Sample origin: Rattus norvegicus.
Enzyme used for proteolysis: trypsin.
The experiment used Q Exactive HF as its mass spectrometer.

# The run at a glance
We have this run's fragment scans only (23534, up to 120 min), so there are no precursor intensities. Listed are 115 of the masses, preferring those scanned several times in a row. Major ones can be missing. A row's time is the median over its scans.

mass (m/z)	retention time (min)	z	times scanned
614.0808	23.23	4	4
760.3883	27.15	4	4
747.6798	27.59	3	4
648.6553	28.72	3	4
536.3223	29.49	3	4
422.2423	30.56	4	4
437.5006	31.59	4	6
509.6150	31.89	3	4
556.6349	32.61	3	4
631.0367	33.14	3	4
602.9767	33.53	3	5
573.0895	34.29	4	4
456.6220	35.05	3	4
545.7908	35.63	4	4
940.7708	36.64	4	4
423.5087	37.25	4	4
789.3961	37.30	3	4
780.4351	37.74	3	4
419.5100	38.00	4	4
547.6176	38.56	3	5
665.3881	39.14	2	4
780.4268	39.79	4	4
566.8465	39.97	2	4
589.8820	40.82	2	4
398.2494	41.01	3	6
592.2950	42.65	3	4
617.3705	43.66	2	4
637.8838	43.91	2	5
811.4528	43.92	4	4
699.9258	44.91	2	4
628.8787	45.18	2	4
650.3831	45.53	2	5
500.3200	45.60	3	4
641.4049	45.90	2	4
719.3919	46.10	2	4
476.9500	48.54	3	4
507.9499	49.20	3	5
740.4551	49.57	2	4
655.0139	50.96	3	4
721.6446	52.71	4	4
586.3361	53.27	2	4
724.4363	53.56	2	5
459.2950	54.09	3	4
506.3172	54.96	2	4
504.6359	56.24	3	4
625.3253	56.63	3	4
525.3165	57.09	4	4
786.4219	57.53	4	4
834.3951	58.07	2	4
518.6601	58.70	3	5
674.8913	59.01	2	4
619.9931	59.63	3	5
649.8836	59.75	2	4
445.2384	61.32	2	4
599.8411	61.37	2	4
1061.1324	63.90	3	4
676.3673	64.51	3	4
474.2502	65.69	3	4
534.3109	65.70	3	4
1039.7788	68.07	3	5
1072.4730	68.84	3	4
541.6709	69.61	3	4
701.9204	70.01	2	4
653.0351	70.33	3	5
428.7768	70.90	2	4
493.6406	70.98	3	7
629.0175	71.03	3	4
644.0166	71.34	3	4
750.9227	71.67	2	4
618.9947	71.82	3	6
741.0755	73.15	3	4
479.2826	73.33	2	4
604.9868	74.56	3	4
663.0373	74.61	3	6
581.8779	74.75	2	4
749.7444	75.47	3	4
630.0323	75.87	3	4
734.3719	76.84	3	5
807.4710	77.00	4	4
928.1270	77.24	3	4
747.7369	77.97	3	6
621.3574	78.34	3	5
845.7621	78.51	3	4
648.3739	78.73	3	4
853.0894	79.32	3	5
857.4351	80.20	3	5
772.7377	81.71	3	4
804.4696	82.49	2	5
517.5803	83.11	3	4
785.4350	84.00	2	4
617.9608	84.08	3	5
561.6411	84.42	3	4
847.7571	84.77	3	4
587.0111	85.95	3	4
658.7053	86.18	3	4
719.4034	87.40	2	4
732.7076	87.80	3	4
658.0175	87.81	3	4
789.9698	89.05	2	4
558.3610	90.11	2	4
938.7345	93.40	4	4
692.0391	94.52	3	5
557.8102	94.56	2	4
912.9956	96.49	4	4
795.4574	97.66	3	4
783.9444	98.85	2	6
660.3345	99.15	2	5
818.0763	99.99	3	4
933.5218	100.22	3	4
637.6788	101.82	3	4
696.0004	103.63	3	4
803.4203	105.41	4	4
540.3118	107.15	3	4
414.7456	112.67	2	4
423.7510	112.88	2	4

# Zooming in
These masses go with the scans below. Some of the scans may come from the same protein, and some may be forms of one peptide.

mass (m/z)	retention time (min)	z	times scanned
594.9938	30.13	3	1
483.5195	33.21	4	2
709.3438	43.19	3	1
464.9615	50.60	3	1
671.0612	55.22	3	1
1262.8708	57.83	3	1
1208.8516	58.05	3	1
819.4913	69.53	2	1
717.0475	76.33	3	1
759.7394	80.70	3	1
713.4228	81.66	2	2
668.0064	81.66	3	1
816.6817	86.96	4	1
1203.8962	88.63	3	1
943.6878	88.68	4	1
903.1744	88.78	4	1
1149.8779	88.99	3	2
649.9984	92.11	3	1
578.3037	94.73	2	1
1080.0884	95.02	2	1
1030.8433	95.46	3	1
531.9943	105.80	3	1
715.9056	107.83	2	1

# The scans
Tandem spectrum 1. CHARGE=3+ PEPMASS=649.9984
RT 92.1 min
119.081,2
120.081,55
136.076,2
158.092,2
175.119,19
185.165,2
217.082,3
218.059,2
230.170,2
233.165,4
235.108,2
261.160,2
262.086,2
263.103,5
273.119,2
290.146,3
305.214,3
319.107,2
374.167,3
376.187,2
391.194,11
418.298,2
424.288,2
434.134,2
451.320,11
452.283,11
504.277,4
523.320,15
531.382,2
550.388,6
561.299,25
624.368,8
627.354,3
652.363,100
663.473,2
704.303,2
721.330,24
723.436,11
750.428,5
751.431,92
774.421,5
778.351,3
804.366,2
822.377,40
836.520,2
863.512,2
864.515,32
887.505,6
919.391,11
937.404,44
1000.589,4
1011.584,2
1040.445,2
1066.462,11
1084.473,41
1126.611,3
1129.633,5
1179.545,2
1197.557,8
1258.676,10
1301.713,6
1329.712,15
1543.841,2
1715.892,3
Peptide: [+304.2071]-FAEVLFDTC[+57.0215]GITDR
Match confidence: very high, 99%
Protein: Contactin-associated protein 1 (Cntnap1, P97846)
Identified fragments:
| m/z | ion |
|---|---|
| 175.119 | y1 |
| 290.146 | y2 |
| 391.194 | y3 |
| 504.277 | y4 |
| 561.299 | y5 |
| 721.330 | y6 |
| 822.377 | y7 |
| 937.404 | y8 |
| 1084.473 | y9 |
| 1197.557 | y10 |
| 452.283 | b1 |
| 523.320 | b2 |
| 652.363 | b3 |
| 751.431 | b4 |
| 864.515 | b5 |
| 1011.584 | b6 |
| 1126.611 | b7 |
| 158.092 | y1-NH3 |
| 273.119 | y2-NH3 |
| 374.167 | y3-NH3 |
| 704.303 | y6-NH3 |
| 804.366 | y7-H2O |
| 919.391 | y8-H2O |
| 1066.462 | y9-H2O |
| 1179.545 | y10-H2O |
| 424.288 | a1 |
| 624.368 | a3 |
| 723.436 | a4 |
| 836.520 | a5 |
| 217.082 | int. DT |
| 218.059 | int. C[+57.0215]G |
| 233.165 | int. LF-CO |
| 235.108 | int. FD-CO |
| 261.160 | int. LF |
| 262.086 | int. TC[+57.0215] |
| 263.103 | int. FD |
| 319.107 | int. TC[+57.0215]G |
| 376.187 | int. LFD |
| 434.134 | int. DTC[+57.0215]G |
| 120.081 | imm(F) |
| 305.214 | tag ion |

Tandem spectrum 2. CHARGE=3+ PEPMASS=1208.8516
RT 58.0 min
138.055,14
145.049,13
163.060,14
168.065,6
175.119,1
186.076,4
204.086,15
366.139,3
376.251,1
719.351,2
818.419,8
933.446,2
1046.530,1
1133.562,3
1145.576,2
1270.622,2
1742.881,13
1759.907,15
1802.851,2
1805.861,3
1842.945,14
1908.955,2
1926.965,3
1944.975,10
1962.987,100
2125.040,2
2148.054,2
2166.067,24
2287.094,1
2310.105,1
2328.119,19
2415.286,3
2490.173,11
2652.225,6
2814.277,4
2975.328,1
Peptide: [+304.2071]-AN[+1864.6342]HSLDVSFYFR
Match confidence: high, 90%
Protein: Contactin-associated protein 1 (Cntnap1, P97846)
Identified fragments:
| m/z | ion |
|---|---|
| 175.119 | y1 |
| 719.351 | y5 |
| 818.419 | y6 |
| 933.446 | y7 |
| 1046.530 | y8 |
| 1133.562 | y9 |
| 1270.622 | y10 |
| 376.251 | b1 |
| 138.055 | oxonium HexNAc fragment |
| 168.065 | oxonium HexNAc-2H2O |
| 186.076 | oxonium HexNAc-H2O |
| 204.086 | oxonium HexNAc |
| 366.139 | oxonium HexHexNAc |
| 1759.907 | Y0 |
| 1962.987 | Y1 |
| 2166.067 | Y2 |
| 2328.119 | Y3 |
| 2490.173 | Y4 |
| 2652.225 | Y5 |

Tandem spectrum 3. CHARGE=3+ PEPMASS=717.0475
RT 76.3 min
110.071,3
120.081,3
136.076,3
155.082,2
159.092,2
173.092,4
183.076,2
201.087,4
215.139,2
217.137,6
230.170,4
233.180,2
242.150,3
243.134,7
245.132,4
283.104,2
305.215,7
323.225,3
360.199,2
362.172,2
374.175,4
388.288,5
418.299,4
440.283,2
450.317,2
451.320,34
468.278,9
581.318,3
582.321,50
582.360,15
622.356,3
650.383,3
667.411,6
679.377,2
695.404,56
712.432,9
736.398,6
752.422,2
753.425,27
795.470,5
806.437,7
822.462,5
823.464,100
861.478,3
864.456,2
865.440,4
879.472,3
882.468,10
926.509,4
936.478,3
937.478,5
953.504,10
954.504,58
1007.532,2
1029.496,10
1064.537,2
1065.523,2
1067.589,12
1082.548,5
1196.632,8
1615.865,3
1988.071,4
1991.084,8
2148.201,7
Peptide: [+304.2071]-YNLQMLEAEGNMK[+304.2071]
Match confidence: very high, 99%
Protein: FAD synthase (rCG_62600, A6J6F7)
Identified fragments:
| m/z | ion |
|---|---|
| 451.320 | y1 |
| 582.360 | y2 |
| 753.425 | y4 |
| 882.468 | y5 |
| 953.504 | y6 |
| 1082.548 | y7 |
| 468.278 | b1 |
| 582.321 | b2 |
| 695.404 | b3 |
| 823.464 | b4 |
| 954.504 | b5 |
| 1067.589 | b6 |
| 1196.632 | b7 |
| 679.377 | y3-NH3 |
| 736.398 | y4-NH3 |
| 864.456 | y5-H2O |
| 865.440 | y5-NH3 |
| 1064.537 | y7-H2O |
| 1065.523 | y7-NH3 |
| 806.437 | b4-NH3 |
| 937.478 | b5-NH3 |
| 440.283 | a1 |
| 667.411 | a3 |
| 795.470 | a4 |
| 926.509 | a5 |
| 173.092 | int. EA-CO |
| 183.076 | int. EA-H2O |
| 201.087 | int. EA |
| 215.139 | int. LE-CO |
| 217.137 | int. ML-CO |
| 242.150 | int. LQ |
| 243.134 | int. LE |
| 245.132 | int. ML |
| 374.175 | int. MLE |
| 136.076 | imm(Y) |
| 305.215 | tag ion |

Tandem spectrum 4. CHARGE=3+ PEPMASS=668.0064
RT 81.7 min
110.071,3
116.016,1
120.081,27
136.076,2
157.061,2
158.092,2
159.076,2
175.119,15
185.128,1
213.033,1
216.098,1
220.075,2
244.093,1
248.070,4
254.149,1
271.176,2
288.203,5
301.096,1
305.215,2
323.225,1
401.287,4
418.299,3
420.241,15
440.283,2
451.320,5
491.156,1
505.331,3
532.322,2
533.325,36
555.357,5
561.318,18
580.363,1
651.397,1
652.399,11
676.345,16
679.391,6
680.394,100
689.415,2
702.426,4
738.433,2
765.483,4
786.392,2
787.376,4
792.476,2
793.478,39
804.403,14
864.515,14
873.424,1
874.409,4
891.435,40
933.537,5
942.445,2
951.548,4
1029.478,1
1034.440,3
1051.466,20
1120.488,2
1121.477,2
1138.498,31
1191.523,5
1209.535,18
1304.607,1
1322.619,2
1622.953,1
Peptide: [+304.2071]-DLFLASC[+57.0215]SQDC[+57.0215]LIR
Match confidence: very high, 99%
Protein: Elongator complex protein 2 (Elp2, Q496Z0)
Identified fragments:
| m/z | ion |
|---|---|
| 175.119 | y1 |
| 288.203 | y2 |
| 401.287 | y3 |
| 561.318 | y4 |
| 676.345 | y5 |
| 804.403 | y6 |
| 891.435 | y7 |
| 1051.466 | y8 |
| 1138.498 | y9 |
| 1209.535 | y10 |
| 1322.619 | y11 |
| 420.241 | b1 |
| 533.325 | b2 |
| 680.394 | b3 |
| 793.478 | b4 |
| 864.515 | b5 |
| 951.548 | b6 |
| 158.092 | y1-NH3 |
| 271.176 | y2-NH3 |
| 786.392 | y6-H2O |
| 787.376 | y6-NH3 |
| 873.424 | y7-H2O |
| 874.409 | y7-NH3 |
| 1034.440 | y8-NH3 |
| 1120.488 | y9-H2O |
| 1121.477 | y9-NH3 |
| 1191.523 | y10-H2O |
| 1304.607 | y11-H2O |
| 933.537 | b6-H2O |
| 505.331 | a2 |
| 652.399 | a3 |
| 765.483 | a4 |
| 159.076 | int. AS |
| 185.128 | int. LA |
| 216.098 | int. SQ |
| 220.075 | int. SC[+57.0215]-CO |
| 244.093 | int. QD |
| 248.070 | int. SC[+57.0215] |
| 491.156 | int. C[+57.0215]SQD |
| 120.081 | imm(F) |
| 305.215 | tag ion |

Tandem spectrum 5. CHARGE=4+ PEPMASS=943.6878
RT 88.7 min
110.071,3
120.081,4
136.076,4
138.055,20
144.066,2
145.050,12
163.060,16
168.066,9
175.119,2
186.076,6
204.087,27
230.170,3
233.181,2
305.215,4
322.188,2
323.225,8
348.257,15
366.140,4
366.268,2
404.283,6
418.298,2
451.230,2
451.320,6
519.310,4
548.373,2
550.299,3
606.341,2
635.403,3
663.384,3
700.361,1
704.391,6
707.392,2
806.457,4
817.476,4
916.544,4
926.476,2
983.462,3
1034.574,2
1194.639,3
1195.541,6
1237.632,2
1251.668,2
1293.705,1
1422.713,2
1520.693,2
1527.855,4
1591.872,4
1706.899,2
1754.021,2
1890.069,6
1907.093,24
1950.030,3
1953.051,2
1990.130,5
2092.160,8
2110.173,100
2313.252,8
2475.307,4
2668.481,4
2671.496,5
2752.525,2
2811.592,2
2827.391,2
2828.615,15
Peptide: [+304.2071]-VDGQLVN[+1864.6342]LTLVEFR
Match confidence: high, 90%
Protein: Contactin-associated protein 1 (Cntnap1, P97846)
Identified fragments:
| m/z | ion |
|---|---|
| 175.119 | y1 |
| 322.188 | y2 |
| 451.230 | y3 |
| 550.299 | y4 |
| 663.384 | y5 |
| 404.283 | b1 |
| 519.310 | b2 |
| 704.391 | b4 |
| 817.476 | b5 |
| 916.544 | b6 |
| 138.055 | oxonium HexNAc fragment |
| 144.066 | oxonium HexNAc fragment |
| 168.066 | oxonium HexNAc-2H2O |
| 186.076 | oxonium HexNAc-H2O |
| 204.087 | oxonium HexNAc |
| 366.140 | oxonium HexHexNAc |
| 1907.093 | Y0 |
| 2110.173 | Y1 |
| 2313.252 | Y2 |
| 2475.307 | Y3 |
| 120.081 | imm(F) |
| 305.215 | tag ion |

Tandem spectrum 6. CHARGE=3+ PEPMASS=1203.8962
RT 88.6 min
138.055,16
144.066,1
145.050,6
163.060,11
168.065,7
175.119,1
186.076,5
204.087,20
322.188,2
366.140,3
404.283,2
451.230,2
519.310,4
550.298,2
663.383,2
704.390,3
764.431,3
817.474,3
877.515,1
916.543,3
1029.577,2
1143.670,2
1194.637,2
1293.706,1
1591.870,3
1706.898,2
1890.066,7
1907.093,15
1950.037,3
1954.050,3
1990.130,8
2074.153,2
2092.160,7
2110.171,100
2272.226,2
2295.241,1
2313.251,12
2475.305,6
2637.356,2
Peptide: [+304.2071]-VDGQLVN[+1702.5813]LTLVEFR
Match confidence: high, 90%
Protein: Contactin-associated protein 1 (Cntnap1, P97846)
Identified fragments:
| m/z | ion |
|---|---|
| 175.119 | y1 |
| 322.188 | y2 |
| 451.230 | y3 |
| 550.298 | y4 |
| 663.383 | y5 |
| 764.431 | y6 |
| 877.515 | y7 |
| 404.283 | b1 |
| 519.310 | b2 |
| 704.390 | b4 |
| 817.474 | b5 |
| 916.543 | b6 |
| 1143.670 | b8 |
| 138.055 | oxonium HexNAc fragment |
| 144.066 | oxonium HexNAc fragment |
| 168.065 | oxonium HexNAc-2H2O |
| 186.076 | oxonium HexNAc-H2O |
| 204.087 | oxonium HexNAc |
| 366.140 | oxonium HexHexNAc |
| 1907.093 | Y0 |
| 2110.171 | Y1 |
| 2313.251 | Y2 |
| 2475.305 | Y3 |
| 2637.356 | Y4 |

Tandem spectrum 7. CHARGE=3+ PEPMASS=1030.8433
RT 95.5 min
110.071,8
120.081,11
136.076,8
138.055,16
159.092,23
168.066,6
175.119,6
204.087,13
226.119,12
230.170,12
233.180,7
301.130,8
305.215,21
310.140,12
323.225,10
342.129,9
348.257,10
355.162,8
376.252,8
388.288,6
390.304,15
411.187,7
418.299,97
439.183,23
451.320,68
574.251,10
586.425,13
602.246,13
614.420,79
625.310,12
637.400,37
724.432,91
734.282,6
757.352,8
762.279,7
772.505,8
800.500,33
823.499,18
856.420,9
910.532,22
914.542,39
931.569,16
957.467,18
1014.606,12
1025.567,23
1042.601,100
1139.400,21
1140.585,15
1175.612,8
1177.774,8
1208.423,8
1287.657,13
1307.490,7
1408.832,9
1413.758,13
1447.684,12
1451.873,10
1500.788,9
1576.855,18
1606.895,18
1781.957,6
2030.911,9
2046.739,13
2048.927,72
Peptide: [+304.2071]-LPVWNQPPDEYC[+57.0215]FDDSVSWK[+304.2071]
Match confidence: very high, 99%
Protein: Ammonium transporter Rh type A (Rhag, Q7TNK7)
Identified fragments:
| m/z | ion |
|---|---|
| 451.320 | y1 |
| 637.400 | y2 |
| 724.432 | y3 |
| 823.499 | y4 |
| 910.532 | y5 |
| 1025.567 | y6 |
| 1140.585 | y7 |
| 1287.657 | y8 |
| 1447.684 | y9 |
| 2048.927 | y14 |
| 418.299 | b1 |
| 614.420 | b3 |
| 800.500 | b4 |
| 914.542 | b5 |
| 1042.601 | b6 |
| 2030.911 | y14-H2O |
| 390.304 | a1 |
| 586.425 | a3 |
| 772.505 | a4 |
| 1014.606 | a6 |
| 226.119 | int. QP |
| 301.130 | int. WN |
| 310.140 | int. PPD |
| 342.129 | int. PDE |
| 439.183 | int. PPDE |
| 602.246 | int. PPDEY |
| 625.310 | int. PVWNQ |
| 762.279 | int. PPDEYC[+57.0215] |
| 120.081 | imm(F) |
| 136.076 | imm(Y) |
| 159.092 | imm(W) |
| 305.215 | tag ion |

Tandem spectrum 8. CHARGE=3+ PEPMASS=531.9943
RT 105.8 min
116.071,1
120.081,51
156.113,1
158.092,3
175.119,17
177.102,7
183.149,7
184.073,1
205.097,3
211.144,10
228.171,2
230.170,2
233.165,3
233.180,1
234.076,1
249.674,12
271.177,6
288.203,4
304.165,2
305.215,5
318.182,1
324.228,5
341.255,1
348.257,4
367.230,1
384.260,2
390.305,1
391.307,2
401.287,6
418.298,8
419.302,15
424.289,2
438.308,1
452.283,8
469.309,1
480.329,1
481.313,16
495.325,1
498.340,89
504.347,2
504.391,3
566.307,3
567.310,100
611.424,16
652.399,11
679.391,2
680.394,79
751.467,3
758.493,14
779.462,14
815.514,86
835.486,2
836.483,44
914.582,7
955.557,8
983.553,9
Peptide: [+304.2071]-FDLVGFIPLLR
Match confidence: very high, 99%
Protein: Protein VAC14 homolog (Vac14, Q80W92)
Identified fragments:
| m/z | ion |
|---|---|
| 175.119 | y1 |
| 288.203 | y2 |
| 401.287 | y3 |
| 498.340 | y4 |
| 249.674 | y4²⁺ |
| 611.424 | y5 |
| 758.493 | y6 |
| 815.514 | y7 |
| 914.582 | y8 |
| 452.283 | b1 |
| 567.310 | b2 |
| 680.394 | b3 |
| 779.462 | b4 |
| 836.483 | b5 |
| 983.553 | b6 |
| 158.092 | y1-NH3 |
| 271.177 | y2-NH3 |
| 384.260 | y3-NH3 |
| 480.329 | y4-H2O |
| 481.313 | y4-NH3 |
| 424.289 | a1 |
| 652.399 | a3 |
| 751.467 | a4 |
| 955.557 | a6 |
| 177.102 | int. GF-CO |
| 183.149 | int. IP-CO |
| 205.097 | int. GF |
| 211.144 | int. IP |
| 304.165 | int. VGF |
| 318.182 | int. GFI |
| 324.228 | int. IPL |
| 120.081 | imm(F) |
| 305.215 | tag ion |

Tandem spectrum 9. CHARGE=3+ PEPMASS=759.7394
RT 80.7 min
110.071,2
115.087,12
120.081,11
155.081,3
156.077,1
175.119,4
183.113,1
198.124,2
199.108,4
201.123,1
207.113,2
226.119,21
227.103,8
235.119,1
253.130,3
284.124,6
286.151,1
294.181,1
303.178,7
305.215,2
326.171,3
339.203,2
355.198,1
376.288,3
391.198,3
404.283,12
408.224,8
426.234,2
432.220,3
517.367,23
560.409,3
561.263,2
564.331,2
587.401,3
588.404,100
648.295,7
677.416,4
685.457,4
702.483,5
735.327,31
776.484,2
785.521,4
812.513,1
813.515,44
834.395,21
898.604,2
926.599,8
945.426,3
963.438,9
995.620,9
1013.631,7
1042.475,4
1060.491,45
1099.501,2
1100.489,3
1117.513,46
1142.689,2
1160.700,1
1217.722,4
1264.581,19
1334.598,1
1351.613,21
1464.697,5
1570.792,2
Peptide: [+304.2071]-VLAPQISFGPEVSSEEQR
Match confidence: very high, 99%
Protein: Ribosyldihydronicotinamide dehydrogenase [quinone] (Nqo2, Q6AY80)
Identified fragments:
| m/z | ion |
|---|---|
| 175.119 | y1 |
| 303.178 | y2 |
| 432.220 | y3 |
| 561.263 | y4 |
| 648.295 | y5 |
| 735.327 | y6 |
| 834.395 | y7 |
| 963.438 | y8 |
| 1060.491 | y9 |
| 1117.513 | y10 |
| 1264.581 | y11 |
| 1351.613 | y12 |
| 1464.697 | y13 |
| 404.283 | b1 |
| 517.367 | b2 |
| 588.404 | b3 |
| 685.457 | b4 |
| 813.515 | b5 |
| 926.599 | b6 |
| 1013.631 | b7 |
| 1160.700 | b8 |
| 1217.722 | b9 |
| 286.151 | y2-NH3 |
| 945.426 | y8-H2O |
| 1042.475 | y9-H2O |
| 1099.501 | y10-H2O |
| 1100.489 | y10-NH3 |
| 1334.598 | y12-NH3 |
| 995.620 | b7-H2O |
| 1142.689 | b8-H2O |
| 376.288 | a1 |
| 560.409 | a3 |
| 785.521 | a5 |
| 898.604 | a6 |
| 155.081 | int. GP |
| 183.113 | int. IS-H2O |
| 198.124 | int. PQ-CO |
| 199.108 | int. PE-CO |
| 201.123 | int. IS |
| 226.119 | int. PQ |
| 227.103 | int. PE |
| 284.124 | int. GPE |
| 326.171 | int. PEV |
| 339.203 | int. PQI |
| 426.234 | int. PQIS |
| 120.081 | imm(F) |
| 305.215 | tag ion |

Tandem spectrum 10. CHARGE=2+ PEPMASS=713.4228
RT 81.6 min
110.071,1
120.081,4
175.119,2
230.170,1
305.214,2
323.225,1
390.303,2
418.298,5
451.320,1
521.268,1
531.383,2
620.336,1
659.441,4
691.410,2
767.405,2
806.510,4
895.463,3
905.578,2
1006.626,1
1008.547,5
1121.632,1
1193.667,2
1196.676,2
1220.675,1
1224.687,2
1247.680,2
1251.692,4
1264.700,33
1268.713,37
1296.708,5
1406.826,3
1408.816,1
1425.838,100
Peptide: [+304.2071]-LLQFVTGTSR
Match confidence: high, 90%
Runners-up: [+304.2071]-LLQFVTGSTR (very low, 10%)
Protein: E3 ubiquitin-protein ligase NEDD4 (Nedd4, Q62940)
Identified fragments (top candidate):
| m/z | ion |
|---|---|
| 175.119 | y1 |
| 521.268 | y5 |
| 620.336 | y6 |
| 767.405 | y7 |
| 895.463 | y8 |
| 1008.547 | y9 |
| 418.298 | b1 |
| 531.383 | b2 |
| 659.441 | b3 |
| 806.510 | b4 |
| 905.578 | b5 |
| 1006.626 | b6 |
| 390.303 | a1 |
| 1425.838 | precursor |
| 120.081 | imm(F) |
| 305.214 | tag ion |

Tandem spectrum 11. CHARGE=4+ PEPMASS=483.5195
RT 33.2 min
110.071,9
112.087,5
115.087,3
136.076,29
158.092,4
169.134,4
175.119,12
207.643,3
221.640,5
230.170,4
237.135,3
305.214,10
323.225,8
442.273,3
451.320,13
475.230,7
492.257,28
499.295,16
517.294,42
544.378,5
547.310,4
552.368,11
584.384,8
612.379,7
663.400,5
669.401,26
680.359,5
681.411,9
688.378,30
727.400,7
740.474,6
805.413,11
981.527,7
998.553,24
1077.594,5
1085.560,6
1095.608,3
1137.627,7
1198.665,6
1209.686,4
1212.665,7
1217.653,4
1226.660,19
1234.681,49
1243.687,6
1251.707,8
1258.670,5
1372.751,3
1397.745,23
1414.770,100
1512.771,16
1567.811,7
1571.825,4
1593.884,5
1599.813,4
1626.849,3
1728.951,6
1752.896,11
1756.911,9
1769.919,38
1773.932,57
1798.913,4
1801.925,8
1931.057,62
Peptide: [+304.2071]-PDYPRPGRPVPGYR
Match confidence: very high, 99%
Protein: Contactin-associated protein 1 (Cntnap1, P97846)
Identified fragments:
| m/z | ion |
|---|---|
| 175.119 | y1 |
| 492.257 | y4 |
| 688.378 | y6 |
| 998.553 | y9 |
| 1251.707 | y11 |
| 1414.770 | y12 |
| 517.294 | b2 |
| 680.359 | b3 |
| 1243.687 | b8 |
| 1593.884 | b12 |
| 158.092 | y1-NH3 |
| 475.230 | y4-NH3 |
| 981.527 | y9-NH3 |
| 1137.627 | y10-NH3 |
| 1234.681 | y11-NH3 |
| 1397.745 | y12-NH3 |
| 1512.771 | y13-NH3 |
| 1226.660 | b8-NH3 |
| 1931.057 | precursor |
| 112.087 | imm(R-NH3) |
| 136.076 | imm(Y) |
| 305.214 | tag ion |

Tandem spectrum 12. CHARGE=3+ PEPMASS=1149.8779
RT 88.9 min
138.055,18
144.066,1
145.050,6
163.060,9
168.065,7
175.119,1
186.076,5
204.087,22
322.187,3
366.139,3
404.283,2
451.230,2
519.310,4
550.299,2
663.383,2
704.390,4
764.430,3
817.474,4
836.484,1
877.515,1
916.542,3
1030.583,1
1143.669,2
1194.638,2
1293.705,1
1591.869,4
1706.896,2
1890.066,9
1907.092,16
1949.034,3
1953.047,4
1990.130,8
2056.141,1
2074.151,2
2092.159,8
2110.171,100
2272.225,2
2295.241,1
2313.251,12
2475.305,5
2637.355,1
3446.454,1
Peptide: [+304.2071]-VDGQLVN[+1540.5285]LTLVEFR
Match confidence: high, 90%
Protein: Contactin-associated protein 1 (Cntnap1, P97846)
Identified fragments:
| m/z | ion |
|---|---|
| 175.119 | y1 |
| 322.187 | y2 |
| 451.230 | y3 |
| 550.299 | y4 |
| 663.383 | y5 |
| 764.430 | y6 |
| 877.515 | y7 |
| 404.283 | b1 |
| 519.310 | b2 |
| 704.390 | b4 |
| 817.474 | b5 |
| 916.542 | b6 |
| 1030.583 | b7 |
| 1143.669 | b8 |
| 138.055 | oxonium HexNAc fragment |
| 144.066 | oxonium HexNAc fragment |
| 168.065 | oxonium HexNAc-2H2O |
| 186.076 | oxonium HexNAc-H2O |
| 204.087 | oxonium HexNAc |
| 366.139 | oxonium HexHexNAc |
| 1907.092 | Y0 |
| 2110.171 | Y1 |
| 2313.251 | Y2 |
| 2475.305 | Y3 |
| 2637.355 | Y4 |

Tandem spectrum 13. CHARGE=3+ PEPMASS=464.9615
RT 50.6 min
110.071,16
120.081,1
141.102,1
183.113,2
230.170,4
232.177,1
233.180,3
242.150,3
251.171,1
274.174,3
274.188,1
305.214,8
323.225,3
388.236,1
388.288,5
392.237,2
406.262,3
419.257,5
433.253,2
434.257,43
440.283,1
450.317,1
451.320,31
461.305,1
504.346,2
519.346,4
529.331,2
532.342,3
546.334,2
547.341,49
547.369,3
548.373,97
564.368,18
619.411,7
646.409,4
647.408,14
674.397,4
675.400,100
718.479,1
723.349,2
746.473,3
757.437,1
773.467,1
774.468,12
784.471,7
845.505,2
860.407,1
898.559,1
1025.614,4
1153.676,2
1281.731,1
Peptide: [+304.2071]-ELQVAPK[+304.2071]
Match confidence: very high, 99%
Protein: Synaptotagmin-5 (Syt5, P47861)
Identified fragments:
| m/z | ion |
|---|---|
| 451.320 | y1 |
| 548.373 | y2 |
| 619.411 | y3 |
| 718.479 | y4 |
| 434.257 | b1 |
| 547.341 | b2 |
| 675.400 | b3 |
| 774.468 | b4 |
| 845.505 | b5 |
| 529.331 | b2-H2O |
| 757.437 | b4-NH3 |
| 406.262 | a1 |
| 519.346 | a2 |
| 647.408 | a3 |
| 746.473 | a4 |
| 242.150 | int. LQ |
| 305.214 | tag ion |

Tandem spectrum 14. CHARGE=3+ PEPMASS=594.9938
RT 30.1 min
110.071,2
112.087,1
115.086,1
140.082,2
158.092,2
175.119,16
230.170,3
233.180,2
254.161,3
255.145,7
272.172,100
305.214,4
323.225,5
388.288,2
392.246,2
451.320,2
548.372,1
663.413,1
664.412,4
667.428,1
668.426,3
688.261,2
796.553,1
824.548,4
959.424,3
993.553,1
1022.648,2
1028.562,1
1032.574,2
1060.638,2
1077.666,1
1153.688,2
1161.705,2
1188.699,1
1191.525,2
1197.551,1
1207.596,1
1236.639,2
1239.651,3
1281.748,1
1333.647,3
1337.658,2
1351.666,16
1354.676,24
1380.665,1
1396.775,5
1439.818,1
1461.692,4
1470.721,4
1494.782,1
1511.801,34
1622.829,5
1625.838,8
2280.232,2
Peptide: [+304.2071]-SK[+304.2071]PTMQDDPR
Match confidence: very high, 99%
Protein: E3 ubiquitin-protein ligase NEDD4 (Nedd4, Q62940)
Identified fragments:
| m/z | ion |
|---|---|
| 175.119 | y1 |
| 272.172 | y2 |
| 959.424 | y8 |
| 392.246 | b1 |
| 824.548 | b2 |
| 1022.648 | b4 |
| 1153.688 | b5 |
| 1281.748 | b6 |
| 1396.775 | b7 |
| 1511.801 | b8 |
| 158.092 | y1-NH3 |
| 254.161 | y2-H2O |
| 255.145 | y2-NH3 |
| 1494.782 | b8-NH3 |
| 796.553 | a2 |
| 688.261 | int. PTMQDD |
| 112.087 | imm(R-NH3) |
| 305.214 | tag ion |

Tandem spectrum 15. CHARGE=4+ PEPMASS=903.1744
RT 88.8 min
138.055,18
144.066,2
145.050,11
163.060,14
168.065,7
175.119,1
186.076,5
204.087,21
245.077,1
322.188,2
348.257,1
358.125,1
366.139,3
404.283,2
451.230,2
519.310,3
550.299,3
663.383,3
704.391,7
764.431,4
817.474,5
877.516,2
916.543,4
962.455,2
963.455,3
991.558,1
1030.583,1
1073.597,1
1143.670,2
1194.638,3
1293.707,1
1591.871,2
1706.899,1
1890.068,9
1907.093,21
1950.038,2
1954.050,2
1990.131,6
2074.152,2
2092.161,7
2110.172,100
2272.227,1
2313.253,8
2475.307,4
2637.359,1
Peptide: [+304.2071]-VDGQLVN[+1702.5813]LTLVEFR
Match confidence: high, 90%
Protein: Contactin-associated protein 1 (Cntnap1, P97846)
Identified fragments:
| m/z | ion |
|---|---|
| 175.119 | y1 |
| 322.188 | y2 |
| 451.230 | y3 |
| 550.299 | y4 |
| 663.383 | y5 |
| 764.431 | y6 |
| 877.516 | y7 |
| 991.558 | y8 |
| 404.283 | b1 |
| 519.310 | b2 |
| 704.391 | b4 |
| 817.474 | b5 |
| 916.543 | b6 |
| 1030.583 | b7 |
| 1143.670 | b8 |
| 1073.597 | y9-NH3 |
| 138.055 | oxonium HexNAc fragment |
| 144.066 | oxonium HexNAc fragment |
| 168.065 | oxonium HexNAc-2H2O |
| 186.076 | oxonium HexNAc-H2O |
| 204.087 | oxonium HexNAc |
| 366.139 | oxonium HexHexNAc |
| 1907.093 | Y0 |
| 2110.172 | Y1 |
| 2313.253 | Y2 |
| 2475.307 | Y3 |
| 2637.359 | Y4 |

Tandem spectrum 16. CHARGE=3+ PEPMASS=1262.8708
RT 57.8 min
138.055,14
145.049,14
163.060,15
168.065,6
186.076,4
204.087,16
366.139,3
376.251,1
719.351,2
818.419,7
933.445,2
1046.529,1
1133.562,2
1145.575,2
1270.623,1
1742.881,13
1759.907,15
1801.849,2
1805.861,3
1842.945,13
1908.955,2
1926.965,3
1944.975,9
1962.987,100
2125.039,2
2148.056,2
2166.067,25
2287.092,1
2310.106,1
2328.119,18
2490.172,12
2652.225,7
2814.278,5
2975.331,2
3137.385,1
Peptide: [+304.2071]-AN[+2026.6870]HSLDVSFYFR
Match confidence: high, 90%
Protein: Contactin-associated protein 1 (Cntnap1, P97846)
Identified fragments:
| m/z | ion |
|---|---|
| 719.351 | y5 |
| 818.419 | y6 |
| 933.445 | y7 |
| 1046.529 | y8 |
| 1133.562 | y9 |
| 1270.623 | y10 |
| 376.251 | b1 |
| 138.055 | oxonium HexNAc fragment |
| 168.065 | oxonium HexNAc-2H2O |
| 186.076 | oxonium HexNAc-H2O |
| 204.087 | oxonium HexNAc |
| 366.139 | oxonium HexHexNAc |
| 1759.907 | Y0 |
| 1962.987 | Y1 |
| 2166.067 | Y2 |
| 2328.119 | Y3 |
| 2490.172 | Y4 |
| 2652.225 | Y5 |

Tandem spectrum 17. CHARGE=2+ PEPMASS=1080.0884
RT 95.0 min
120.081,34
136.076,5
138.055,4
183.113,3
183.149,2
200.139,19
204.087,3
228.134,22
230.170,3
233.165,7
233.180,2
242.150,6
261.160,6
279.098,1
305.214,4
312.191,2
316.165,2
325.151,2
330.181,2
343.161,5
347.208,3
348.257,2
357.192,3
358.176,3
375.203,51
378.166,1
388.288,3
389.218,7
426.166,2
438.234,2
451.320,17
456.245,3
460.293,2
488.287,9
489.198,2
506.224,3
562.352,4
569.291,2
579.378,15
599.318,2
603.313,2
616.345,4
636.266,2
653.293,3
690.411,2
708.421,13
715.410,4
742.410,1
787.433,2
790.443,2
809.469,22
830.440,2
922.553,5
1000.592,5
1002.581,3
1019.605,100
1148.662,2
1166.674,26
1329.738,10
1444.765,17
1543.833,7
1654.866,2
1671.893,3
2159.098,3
Peptide: NLFIQVDYFPLTEQK[+304.2071]
Match confidence: very high, 99%
Protein: Contactin-associated protein 1 (Cntnap1, P97846)
Identified fragments:
| m/z | ion |
|---|---|
| 451.320 | y1 |
| 579.378 | y2 |
| 708.421 | y3 |
| 809.469 | y4 |
| 922.553 | y5 |
| 1019.605 | y6 |
| 1166.674 | y7 |
| 1329.738 | y8 |
| 1444.765 | y9 |
| 1543.833 | y10 |
| 1671.893 | y11 |
| 228.134 | b2 |
| 375.203 | b3 |
| 488.287 | b4 |
| 616.345 | b5 |
| 715.410 | b6 |
| 830.440 | b7 |
| 562.352 | y2-NH3 |
| 690.411 | y3-H2O |
| 1002.581 | y6-NH3 |
| 1148.662 | y7-H2O |
| 1654.866 | y11-NH3 |
| 357.192 | b3-H2O |
| 358.176 | b3-NH3 |
| 599.318 | b5-NH3 |
| 200.139 | a2 |
| 347.208 | a3 |
| 460.293 | a4 |
| 233.165 | int. LF-CO |
| 242.150 | int. IQ |
| 261.160 | int. LF |
| 279.098 | int. DY |
| 312.191 | int. PLT |
| 343.161 | int. QVD |
| 378.166 | int. VDY |
| 389.218 | int. FIQ |
| 426.166 | int. DYF |
| 456.245 | int. IQVD |
| 506.224 | int. QVDY |
| 569.291 | int. PLTEQ |
| 120.081 | imm(F) |
| 136.076 | imm(Y) |
| 305.214 | tag ion |

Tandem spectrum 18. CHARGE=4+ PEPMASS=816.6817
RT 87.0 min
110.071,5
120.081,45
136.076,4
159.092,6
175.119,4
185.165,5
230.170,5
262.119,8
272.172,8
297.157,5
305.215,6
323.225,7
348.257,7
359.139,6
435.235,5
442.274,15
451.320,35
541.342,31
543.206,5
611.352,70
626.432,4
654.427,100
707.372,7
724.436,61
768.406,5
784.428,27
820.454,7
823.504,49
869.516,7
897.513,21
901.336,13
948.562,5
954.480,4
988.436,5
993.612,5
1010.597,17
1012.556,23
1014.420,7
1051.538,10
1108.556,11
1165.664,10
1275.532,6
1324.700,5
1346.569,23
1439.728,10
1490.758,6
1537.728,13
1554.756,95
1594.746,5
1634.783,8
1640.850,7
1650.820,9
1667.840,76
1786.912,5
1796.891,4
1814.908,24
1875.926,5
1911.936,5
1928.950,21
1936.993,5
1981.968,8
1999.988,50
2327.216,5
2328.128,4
Peptide: [+304.2071]-HVIPM[+15.9949]NPNTDDLFNAVGDGIVLC[+57.0215]K[+304.2071]
Match confidence: very high, 99%
Protein: Lymphocyte cytosolic protein 1 (Lcp1, A0A8I6G984)
Identified fragments:
| m/z | ion |
|---|---|
| 451.320 | y1 |
| 611.352 | y2 |
| 724.436 | y3 |
| 823.504 | y4 |
| 993.612 | y6 |
| 1165.664 | y8 |
| 442.274 | b1 |
| 541.342 | b2 |
| 654.427 | b3 |
| 1012.556 | b6 |
| 1324.700 | b9 |
| 1439.728 | b10 |
| 1554.756 | b11 |
| 1667.840 | b12 |
| 1814.908 | b13 |
| 1928.950 | b14 |
| 1999.988 | b15 |
| 2328.128 | b19 |
| 948.562 | b6-CH4SO |
| 1490.758 | b11-CH4SO |
| 1537.728 | b11-NH3 |
| 1650.820 | b12-NH3 |
| 1796.891 | b13-H2O |
| 1911.936 | b14-NH3 |
| 1981.968 | b15-H2O |
| 626.432 | a3 |
| 1786.912 | a13 |
| 262.119 | int. FN |
| 359.139 | int. PM[+15.9949]N |
| 543.206 | int. PNTDD |
| 110.071 | imm(H) |
| 120.081 | imm(F) |
| 305.215 | tag ion |

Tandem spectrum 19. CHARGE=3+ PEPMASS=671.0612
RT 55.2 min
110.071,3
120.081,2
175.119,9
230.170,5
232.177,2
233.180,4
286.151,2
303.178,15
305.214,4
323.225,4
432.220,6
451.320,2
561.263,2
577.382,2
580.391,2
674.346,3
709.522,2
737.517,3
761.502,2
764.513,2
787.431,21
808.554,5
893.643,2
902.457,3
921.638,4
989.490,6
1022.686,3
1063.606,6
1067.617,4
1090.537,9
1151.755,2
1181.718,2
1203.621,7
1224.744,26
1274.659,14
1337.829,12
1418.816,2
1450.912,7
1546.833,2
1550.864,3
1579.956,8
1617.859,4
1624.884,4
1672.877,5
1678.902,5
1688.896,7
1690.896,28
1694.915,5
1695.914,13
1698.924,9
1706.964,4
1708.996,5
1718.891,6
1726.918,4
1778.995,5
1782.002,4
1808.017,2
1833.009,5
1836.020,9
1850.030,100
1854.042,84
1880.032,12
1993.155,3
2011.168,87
Peptide: [+304.2071]-K[+304.2071]ALTSDILEEQR
Match confidence: very high, 99%
Protein: Ribosyldihydronicotinamide dehydrogenase [quinone] (Nqo2, Q6AY80)
Identified fragments:
| m/z | ion |
|---|---|
| 175.119 | y1 |
| 303.178 | y2 |
| 432.220 | y3 |
| 561.263 | y4 |
| 674.346 | y5 |
| 787.431 | y6 |
| 902.457 | y7 |
| 989.490 | y8 |
| 1090.537 | y9 |
| 1203.621 | y10 |
| 1274.659 | y11 |
| 737.517 | b1 |
| 808.554 | b2 |
| 921.638 | b3 |
| 1022.686 | b4 |
| 1224.744 | b6 |
| 1337.829 | b7 |
| 1450.912 | b8 |
| 1579.956 | b9 |
| 1708.996 | b10 |
| 286.151 | y2-NH3 |
| 709.522 | a1 |
| 893.643 | a3 |
| 2011.168 | precursor |
| 305.214 | tag ion |

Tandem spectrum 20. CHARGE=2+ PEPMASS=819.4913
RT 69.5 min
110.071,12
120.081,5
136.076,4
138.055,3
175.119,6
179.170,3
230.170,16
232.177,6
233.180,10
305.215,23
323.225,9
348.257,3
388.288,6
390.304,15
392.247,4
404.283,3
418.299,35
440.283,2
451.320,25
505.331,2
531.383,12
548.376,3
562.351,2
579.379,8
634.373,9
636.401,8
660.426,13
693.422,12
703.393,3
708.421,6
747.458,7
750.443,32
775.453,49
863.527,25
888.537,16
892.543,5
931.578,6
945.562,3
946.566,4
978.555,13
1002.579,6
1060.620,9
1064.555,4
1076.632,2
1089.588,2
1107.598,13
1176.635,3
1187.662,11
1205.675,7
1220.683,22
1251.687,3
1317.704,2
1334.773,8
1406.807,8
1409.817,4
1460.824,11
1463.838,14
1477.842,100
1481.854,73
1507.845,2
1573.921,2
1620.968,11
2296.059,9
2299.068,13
Peptide: [+304.2071]-ILEDIGGGQK[+304.2071]
Match confidence: very high, 99%
Protein: Lymphocyte cytosolic protein 1 (Lcp1, A0A8I6G984)
Identified fragments:
| m/z | ion |
|---|---|
| 451.320 | y1 |
| 579.379 | y2 |
| 636.401 | y3 |
| 693.422 | y4 |
| 750.443 | y5 |
| 863.527 | y6 |
| 978.555 | y7 |
| 1107.598 | y8 |
| 1220.683 | y9 |
| 418.299 | b1 |
| 531.383 | b2 |
| 660.426 | b3 |
| 775.453 | b4 |
| 888.537 | b5 |
| 945.562 | b6 |
| 1002.579 | b7 |
| 1187.662 | b9 |
| 562.351 | y2-NH3 |
| 1089.588 | y8-H2O |
| 390.304 | a1 |
| 747.458 | a4 |
| 305.215 | tag ion |
| 946.566 | b6+i |

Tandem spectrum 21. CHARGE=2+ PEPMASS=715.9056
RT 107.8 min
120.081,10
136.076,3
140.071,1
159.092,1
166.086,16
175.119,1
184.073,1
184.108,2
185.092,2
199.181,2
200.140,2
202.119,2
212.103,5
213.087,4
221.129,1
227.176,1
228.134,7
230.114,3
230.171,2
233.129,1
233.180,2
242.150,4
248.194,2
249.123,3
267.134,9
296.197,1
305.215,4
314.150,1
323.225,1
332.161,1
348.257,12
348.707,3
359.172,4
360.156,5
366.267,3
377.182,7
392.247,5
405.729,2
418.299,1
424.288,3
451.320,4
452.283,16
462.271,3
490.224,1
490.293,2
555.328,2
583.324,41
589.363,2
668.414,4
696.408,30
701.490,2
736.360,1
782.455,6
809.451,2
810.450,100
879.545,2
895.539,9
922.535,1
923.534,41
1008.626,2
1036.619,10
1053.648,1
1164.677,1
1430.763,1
Peptide: [+304.2071]-FMINLLQTF
Match confidence: very high, 99%
Protein: Protein VAC14 homolog (Vac14, Q80W92)
Identified fragments:
| m/z | ion |
|---|---|
| 166.086 | y1 |
| 267.134 | y2 |
| 452.283 | b1 |
| 583.324 | b2 |
| 696.408 | b3 |
| 810.450 | b4 |
| 923.534 | b5 |
| 1036.619 | b6 |
| 1164.677 | b7 |
| 249.123 | y2-H2O |
| 377.182 | y3-H2O |
| 424.288 | a1 |
| 555.328 | a2 |
| 668.414 | a3 |
| 782.455 | a4 |
| 895.539 | a5 |
| 1008.626 | a6 |
| 199.181 | int. LL-CO |
| 200.140 | int. IN-CO |
| 202.119 | int. QT-CO |
| 212.103 | int. QT-H2O |
| 227.176 | int. LL |
| 228.134 | int. IN |
| 230.114 | int. QT |
| 242.150 | int. LQ |
| 359.172 | int. MIN |
| 120.081 | imm(F) |
| 305.215 | tag ion |

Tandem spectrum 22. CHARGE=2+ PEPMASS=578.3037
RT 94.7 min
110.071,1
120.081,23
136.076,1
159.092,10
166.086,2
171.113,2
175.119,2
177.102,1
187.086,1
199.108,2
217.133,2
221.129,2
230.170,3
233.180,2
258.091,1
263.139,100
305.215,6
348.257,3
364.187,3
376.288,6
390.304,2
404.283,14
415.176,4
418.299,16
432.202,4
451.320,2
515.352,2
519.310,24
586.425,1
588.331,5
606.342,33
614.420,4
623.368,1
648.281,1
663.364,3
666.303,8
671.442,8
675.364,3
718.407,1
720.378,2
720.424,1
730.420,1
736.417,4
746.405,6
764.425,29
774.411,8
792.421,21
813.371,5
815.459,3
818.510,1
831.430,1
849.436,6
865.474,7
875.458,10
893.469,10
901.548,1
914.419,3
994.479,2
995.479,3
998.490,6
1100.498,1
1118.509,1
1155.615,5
Peptide: [+304.2071]-VDSWTPF
Match confidence: very high, 99%
Protein: Contactin-associated protein 1 (Cntnap1, P97846)
Identified fragments:
| m/z | ion |
|---|---|
| 166.086 | y1 |
| 263.139 | y2 |
| 364.187 | y3 |
| 404.283 | b1 |
| 519.310 | b2 |
| 606.342 | b3 |
| 792.421 | b4 |
| 893.469 | b5 |
| 588.331 | b3-H2O |
| 774.411 | b4-H2O |
| 875.458 | b5-H2O |
| 376.288 | a1 |
| 764.425 | a4 |
| 865.474 | a5 |
| 171.113 | int. TP-CO |
| 199.108 | int. TP |
| 120.081 | imm(F) |
| 159.092 | imm(W) |
| 305.215 | tag ion |

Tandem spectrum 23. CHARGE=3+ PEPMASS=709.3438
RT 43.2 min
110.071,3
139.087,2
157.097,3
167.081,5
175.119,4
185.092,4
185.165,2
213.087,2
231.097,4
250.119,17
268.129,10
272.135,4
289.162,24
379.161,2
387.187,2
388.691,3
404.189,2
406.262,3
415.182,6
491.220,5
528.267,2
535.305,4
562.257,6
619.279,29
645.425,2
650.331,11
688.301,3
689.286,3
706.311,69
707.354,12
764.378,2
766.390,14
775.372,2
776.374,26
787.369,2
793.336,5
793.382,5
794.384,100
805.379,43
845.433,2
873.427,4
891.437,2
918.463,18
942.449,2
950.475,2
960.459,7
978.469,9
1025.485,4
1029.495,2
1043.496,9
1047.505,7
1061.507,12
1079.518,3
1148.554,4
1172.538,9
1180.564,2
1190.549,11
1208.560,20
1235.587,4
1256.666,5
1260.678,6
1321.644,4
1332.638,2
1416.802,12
Peptide: [+304.2071]-TEDGSPSTELVSGASDNR
Match confidence: very high, 99%
Protein: Elongator complex protein 2 (Elp2, Q496Z0)
Identified fragments:
| m/z | ion |
|---|---|
| 175.119 | y1 |
| 289.162 | y2 |
| 404.189 | y3 |
| 491.220 | y4 |
| 562.257 | y5 |
| 619.279 | y6 |
| 706.311 | y7 |
| 805.379 | y8 |
| 918.463 | y9 |
| 1047.505 | y10 |
| 1148.554 | y11 |
| 1235.587 | y12 |
| 1332.638 | y13 |
| 406.262 | b1 |
| 535.305 | b2 |
| 650.331 | b3 |
| 707.354 | b4 |
| 794.384 | b5 |
| 891.437 | b6 |
| 978.469 | b7 |
| 1079.518 | b8 |
| 1208.560 | b9 |
| 1321.644 | b10 |
| 272.135 | y2-NH3 |
| 688.301 | y7-H2O |
| 689.286 | y7-NH3 |
| 787.369 | y8-H2O |
| 1029.495 | y10-H2O |
| 776.374 | b5-H2O |
| 873.427 | b6-H2O |
| 960.459 | b7-H2O |
| 1061.507 | b8-H2O |
| 1190.549 | b9-H2O |
| 766.390 | a5 |
| 950.475 | a7 |
| 1180.564 | a9 |
| 157.097 | int. SP-CO |
| 167.081 | int. SP-H2O |
| 185.092 | int. SP |
| 213.087 | int. TE-H2O |
| 231.097 | int. TE |
| 415.182 | int. PSTE |
| 528.267 | int. PSTEL |

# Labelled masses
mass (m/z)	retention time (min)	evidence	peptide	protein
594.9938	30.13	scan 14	[+304.2071]-SK[+304.2071]PTMQDDPR	Nedd4
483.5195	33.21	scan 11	[+304.2071]-PDYPRPGRPVPGYR	Cntnap1
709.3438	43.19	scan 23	[+304.2071]-TEDGSPSTELVSGASDNR	Elp2
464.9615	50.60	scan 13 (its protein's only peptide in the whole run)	[+304.2071]-ELQVAPK[+304.2071]	Syt5 (rests on one peptide)
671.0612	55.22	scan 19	[+304.2071]-K[+304.2071]ALTSDILEEQR	Nqo2
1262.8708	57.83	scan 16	[+304.2071]-AN[+2026.6870]HSLDVSFYFR	Cntnap1
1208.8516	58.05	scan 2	[+304.2071]-AN[+1864.6342]HSLDVSFYFR	Cntnap1
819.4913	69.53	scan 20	[+304.2071]-ILEDIGGGQK[+304.2071]	Lcp1
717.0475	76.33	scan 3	[+304.2071]-YNLQMLEAEGNMK[+304.2071]	FAD synthase (A6J6F7)
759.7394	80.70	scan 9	[+304.2071]-VLAPQISFGPEVSSEEQR	Nqo2
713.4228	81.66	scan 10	[+304.2071]-LLQFVTGTSR	Nedd4
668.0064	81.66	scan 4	[+304.2071]-DLFLASC[+57.0215]SQDC[+57.0215]LIR	Elp2
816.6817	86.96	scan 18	[+304.2071]-HVIPM[+15.9949]NPNTDDLFNAVGDGIVLC[+57.0215]K[+304.2071]	Lcp1
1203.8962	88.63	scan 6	[+304.2071]-VDGQLVN[+1702.5813]LTLVEFR	Cntnap1
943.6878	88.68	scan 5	[+304.2071]-VDGQLVN[+1864.6342]LTLVEFR	Cntnap1
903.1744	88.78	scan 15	[+304.2071]-VDGQLVN[+1702.5813]LTLVEFR	Cntnap1
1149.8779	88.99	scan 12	[+304.2071]-VDGQLVN[+1540.5285]LTLVEFR	Cntnap1
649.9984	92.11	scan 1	[+304.2071]-FAEVLFDTC[+57.0215]GITDR	Cntnap1
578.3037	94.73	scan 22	[+304.2071]-VDSWTPF	Cntnap1
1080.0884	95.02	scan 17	NLFIQVDYFPLTEQK[+304.2071]	Cntnap1
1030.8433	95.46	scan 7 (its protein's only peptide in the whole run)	[+304.2071]-LPVWNQPPDEYC[+57.0215]FDDSVSWK[+304.2071]	Rhag (rests on one peptide)
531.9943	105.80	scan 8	[+304.2071]-FDLVGFIPLLR	Vac14
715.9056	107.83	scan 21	[+304.2071]-FMINLLQTF	Vac14

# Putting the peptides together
- Scans 1, 2, 5, 6, 11, 12, 15, 16, 17 and 22: 6 peptides of Contactin-associated protein 1 (Cntnap1, P97846). These scans cover residues 109-115, 513-526, 531-544, 804-815, 1061-1074 and 1155-1169 of its 1381 residues.
- Scans 4 and 23: 2 peptides of Elongator complex protein 2 (Elp2, Q496Z0). These scans cover residues 69-86 and 221-234 of its 821 residues.
- Scans 8 and 21: 2 peptides of Protein VAC14 homolog (Vac14, Q80W92). These scans cover residues 171-181 and 531-539 of its 783 residues.
- Scans 9 and 19: 2 peptides of Ribosyldihydronicotinamide dehydrogenase [quinone] (Nqo2, Q6AY80). These scans cover residues 79-90 and 184-201 of its 231 residues.
- Scans 10 and 14: 2 peptides of E3 ubiquitin-protein ligase NEDD4 (Nedd4, Q62940). These scans cover residues 431-440 and 810-819 of its 887 residues.
- Scans 18 and 20: 2 peptides of Lymphocyte cytosolic protein 1 (Lcp1, A0A8I6G984). These scans cover residues 234-257 and 598-607 of its 719 residues.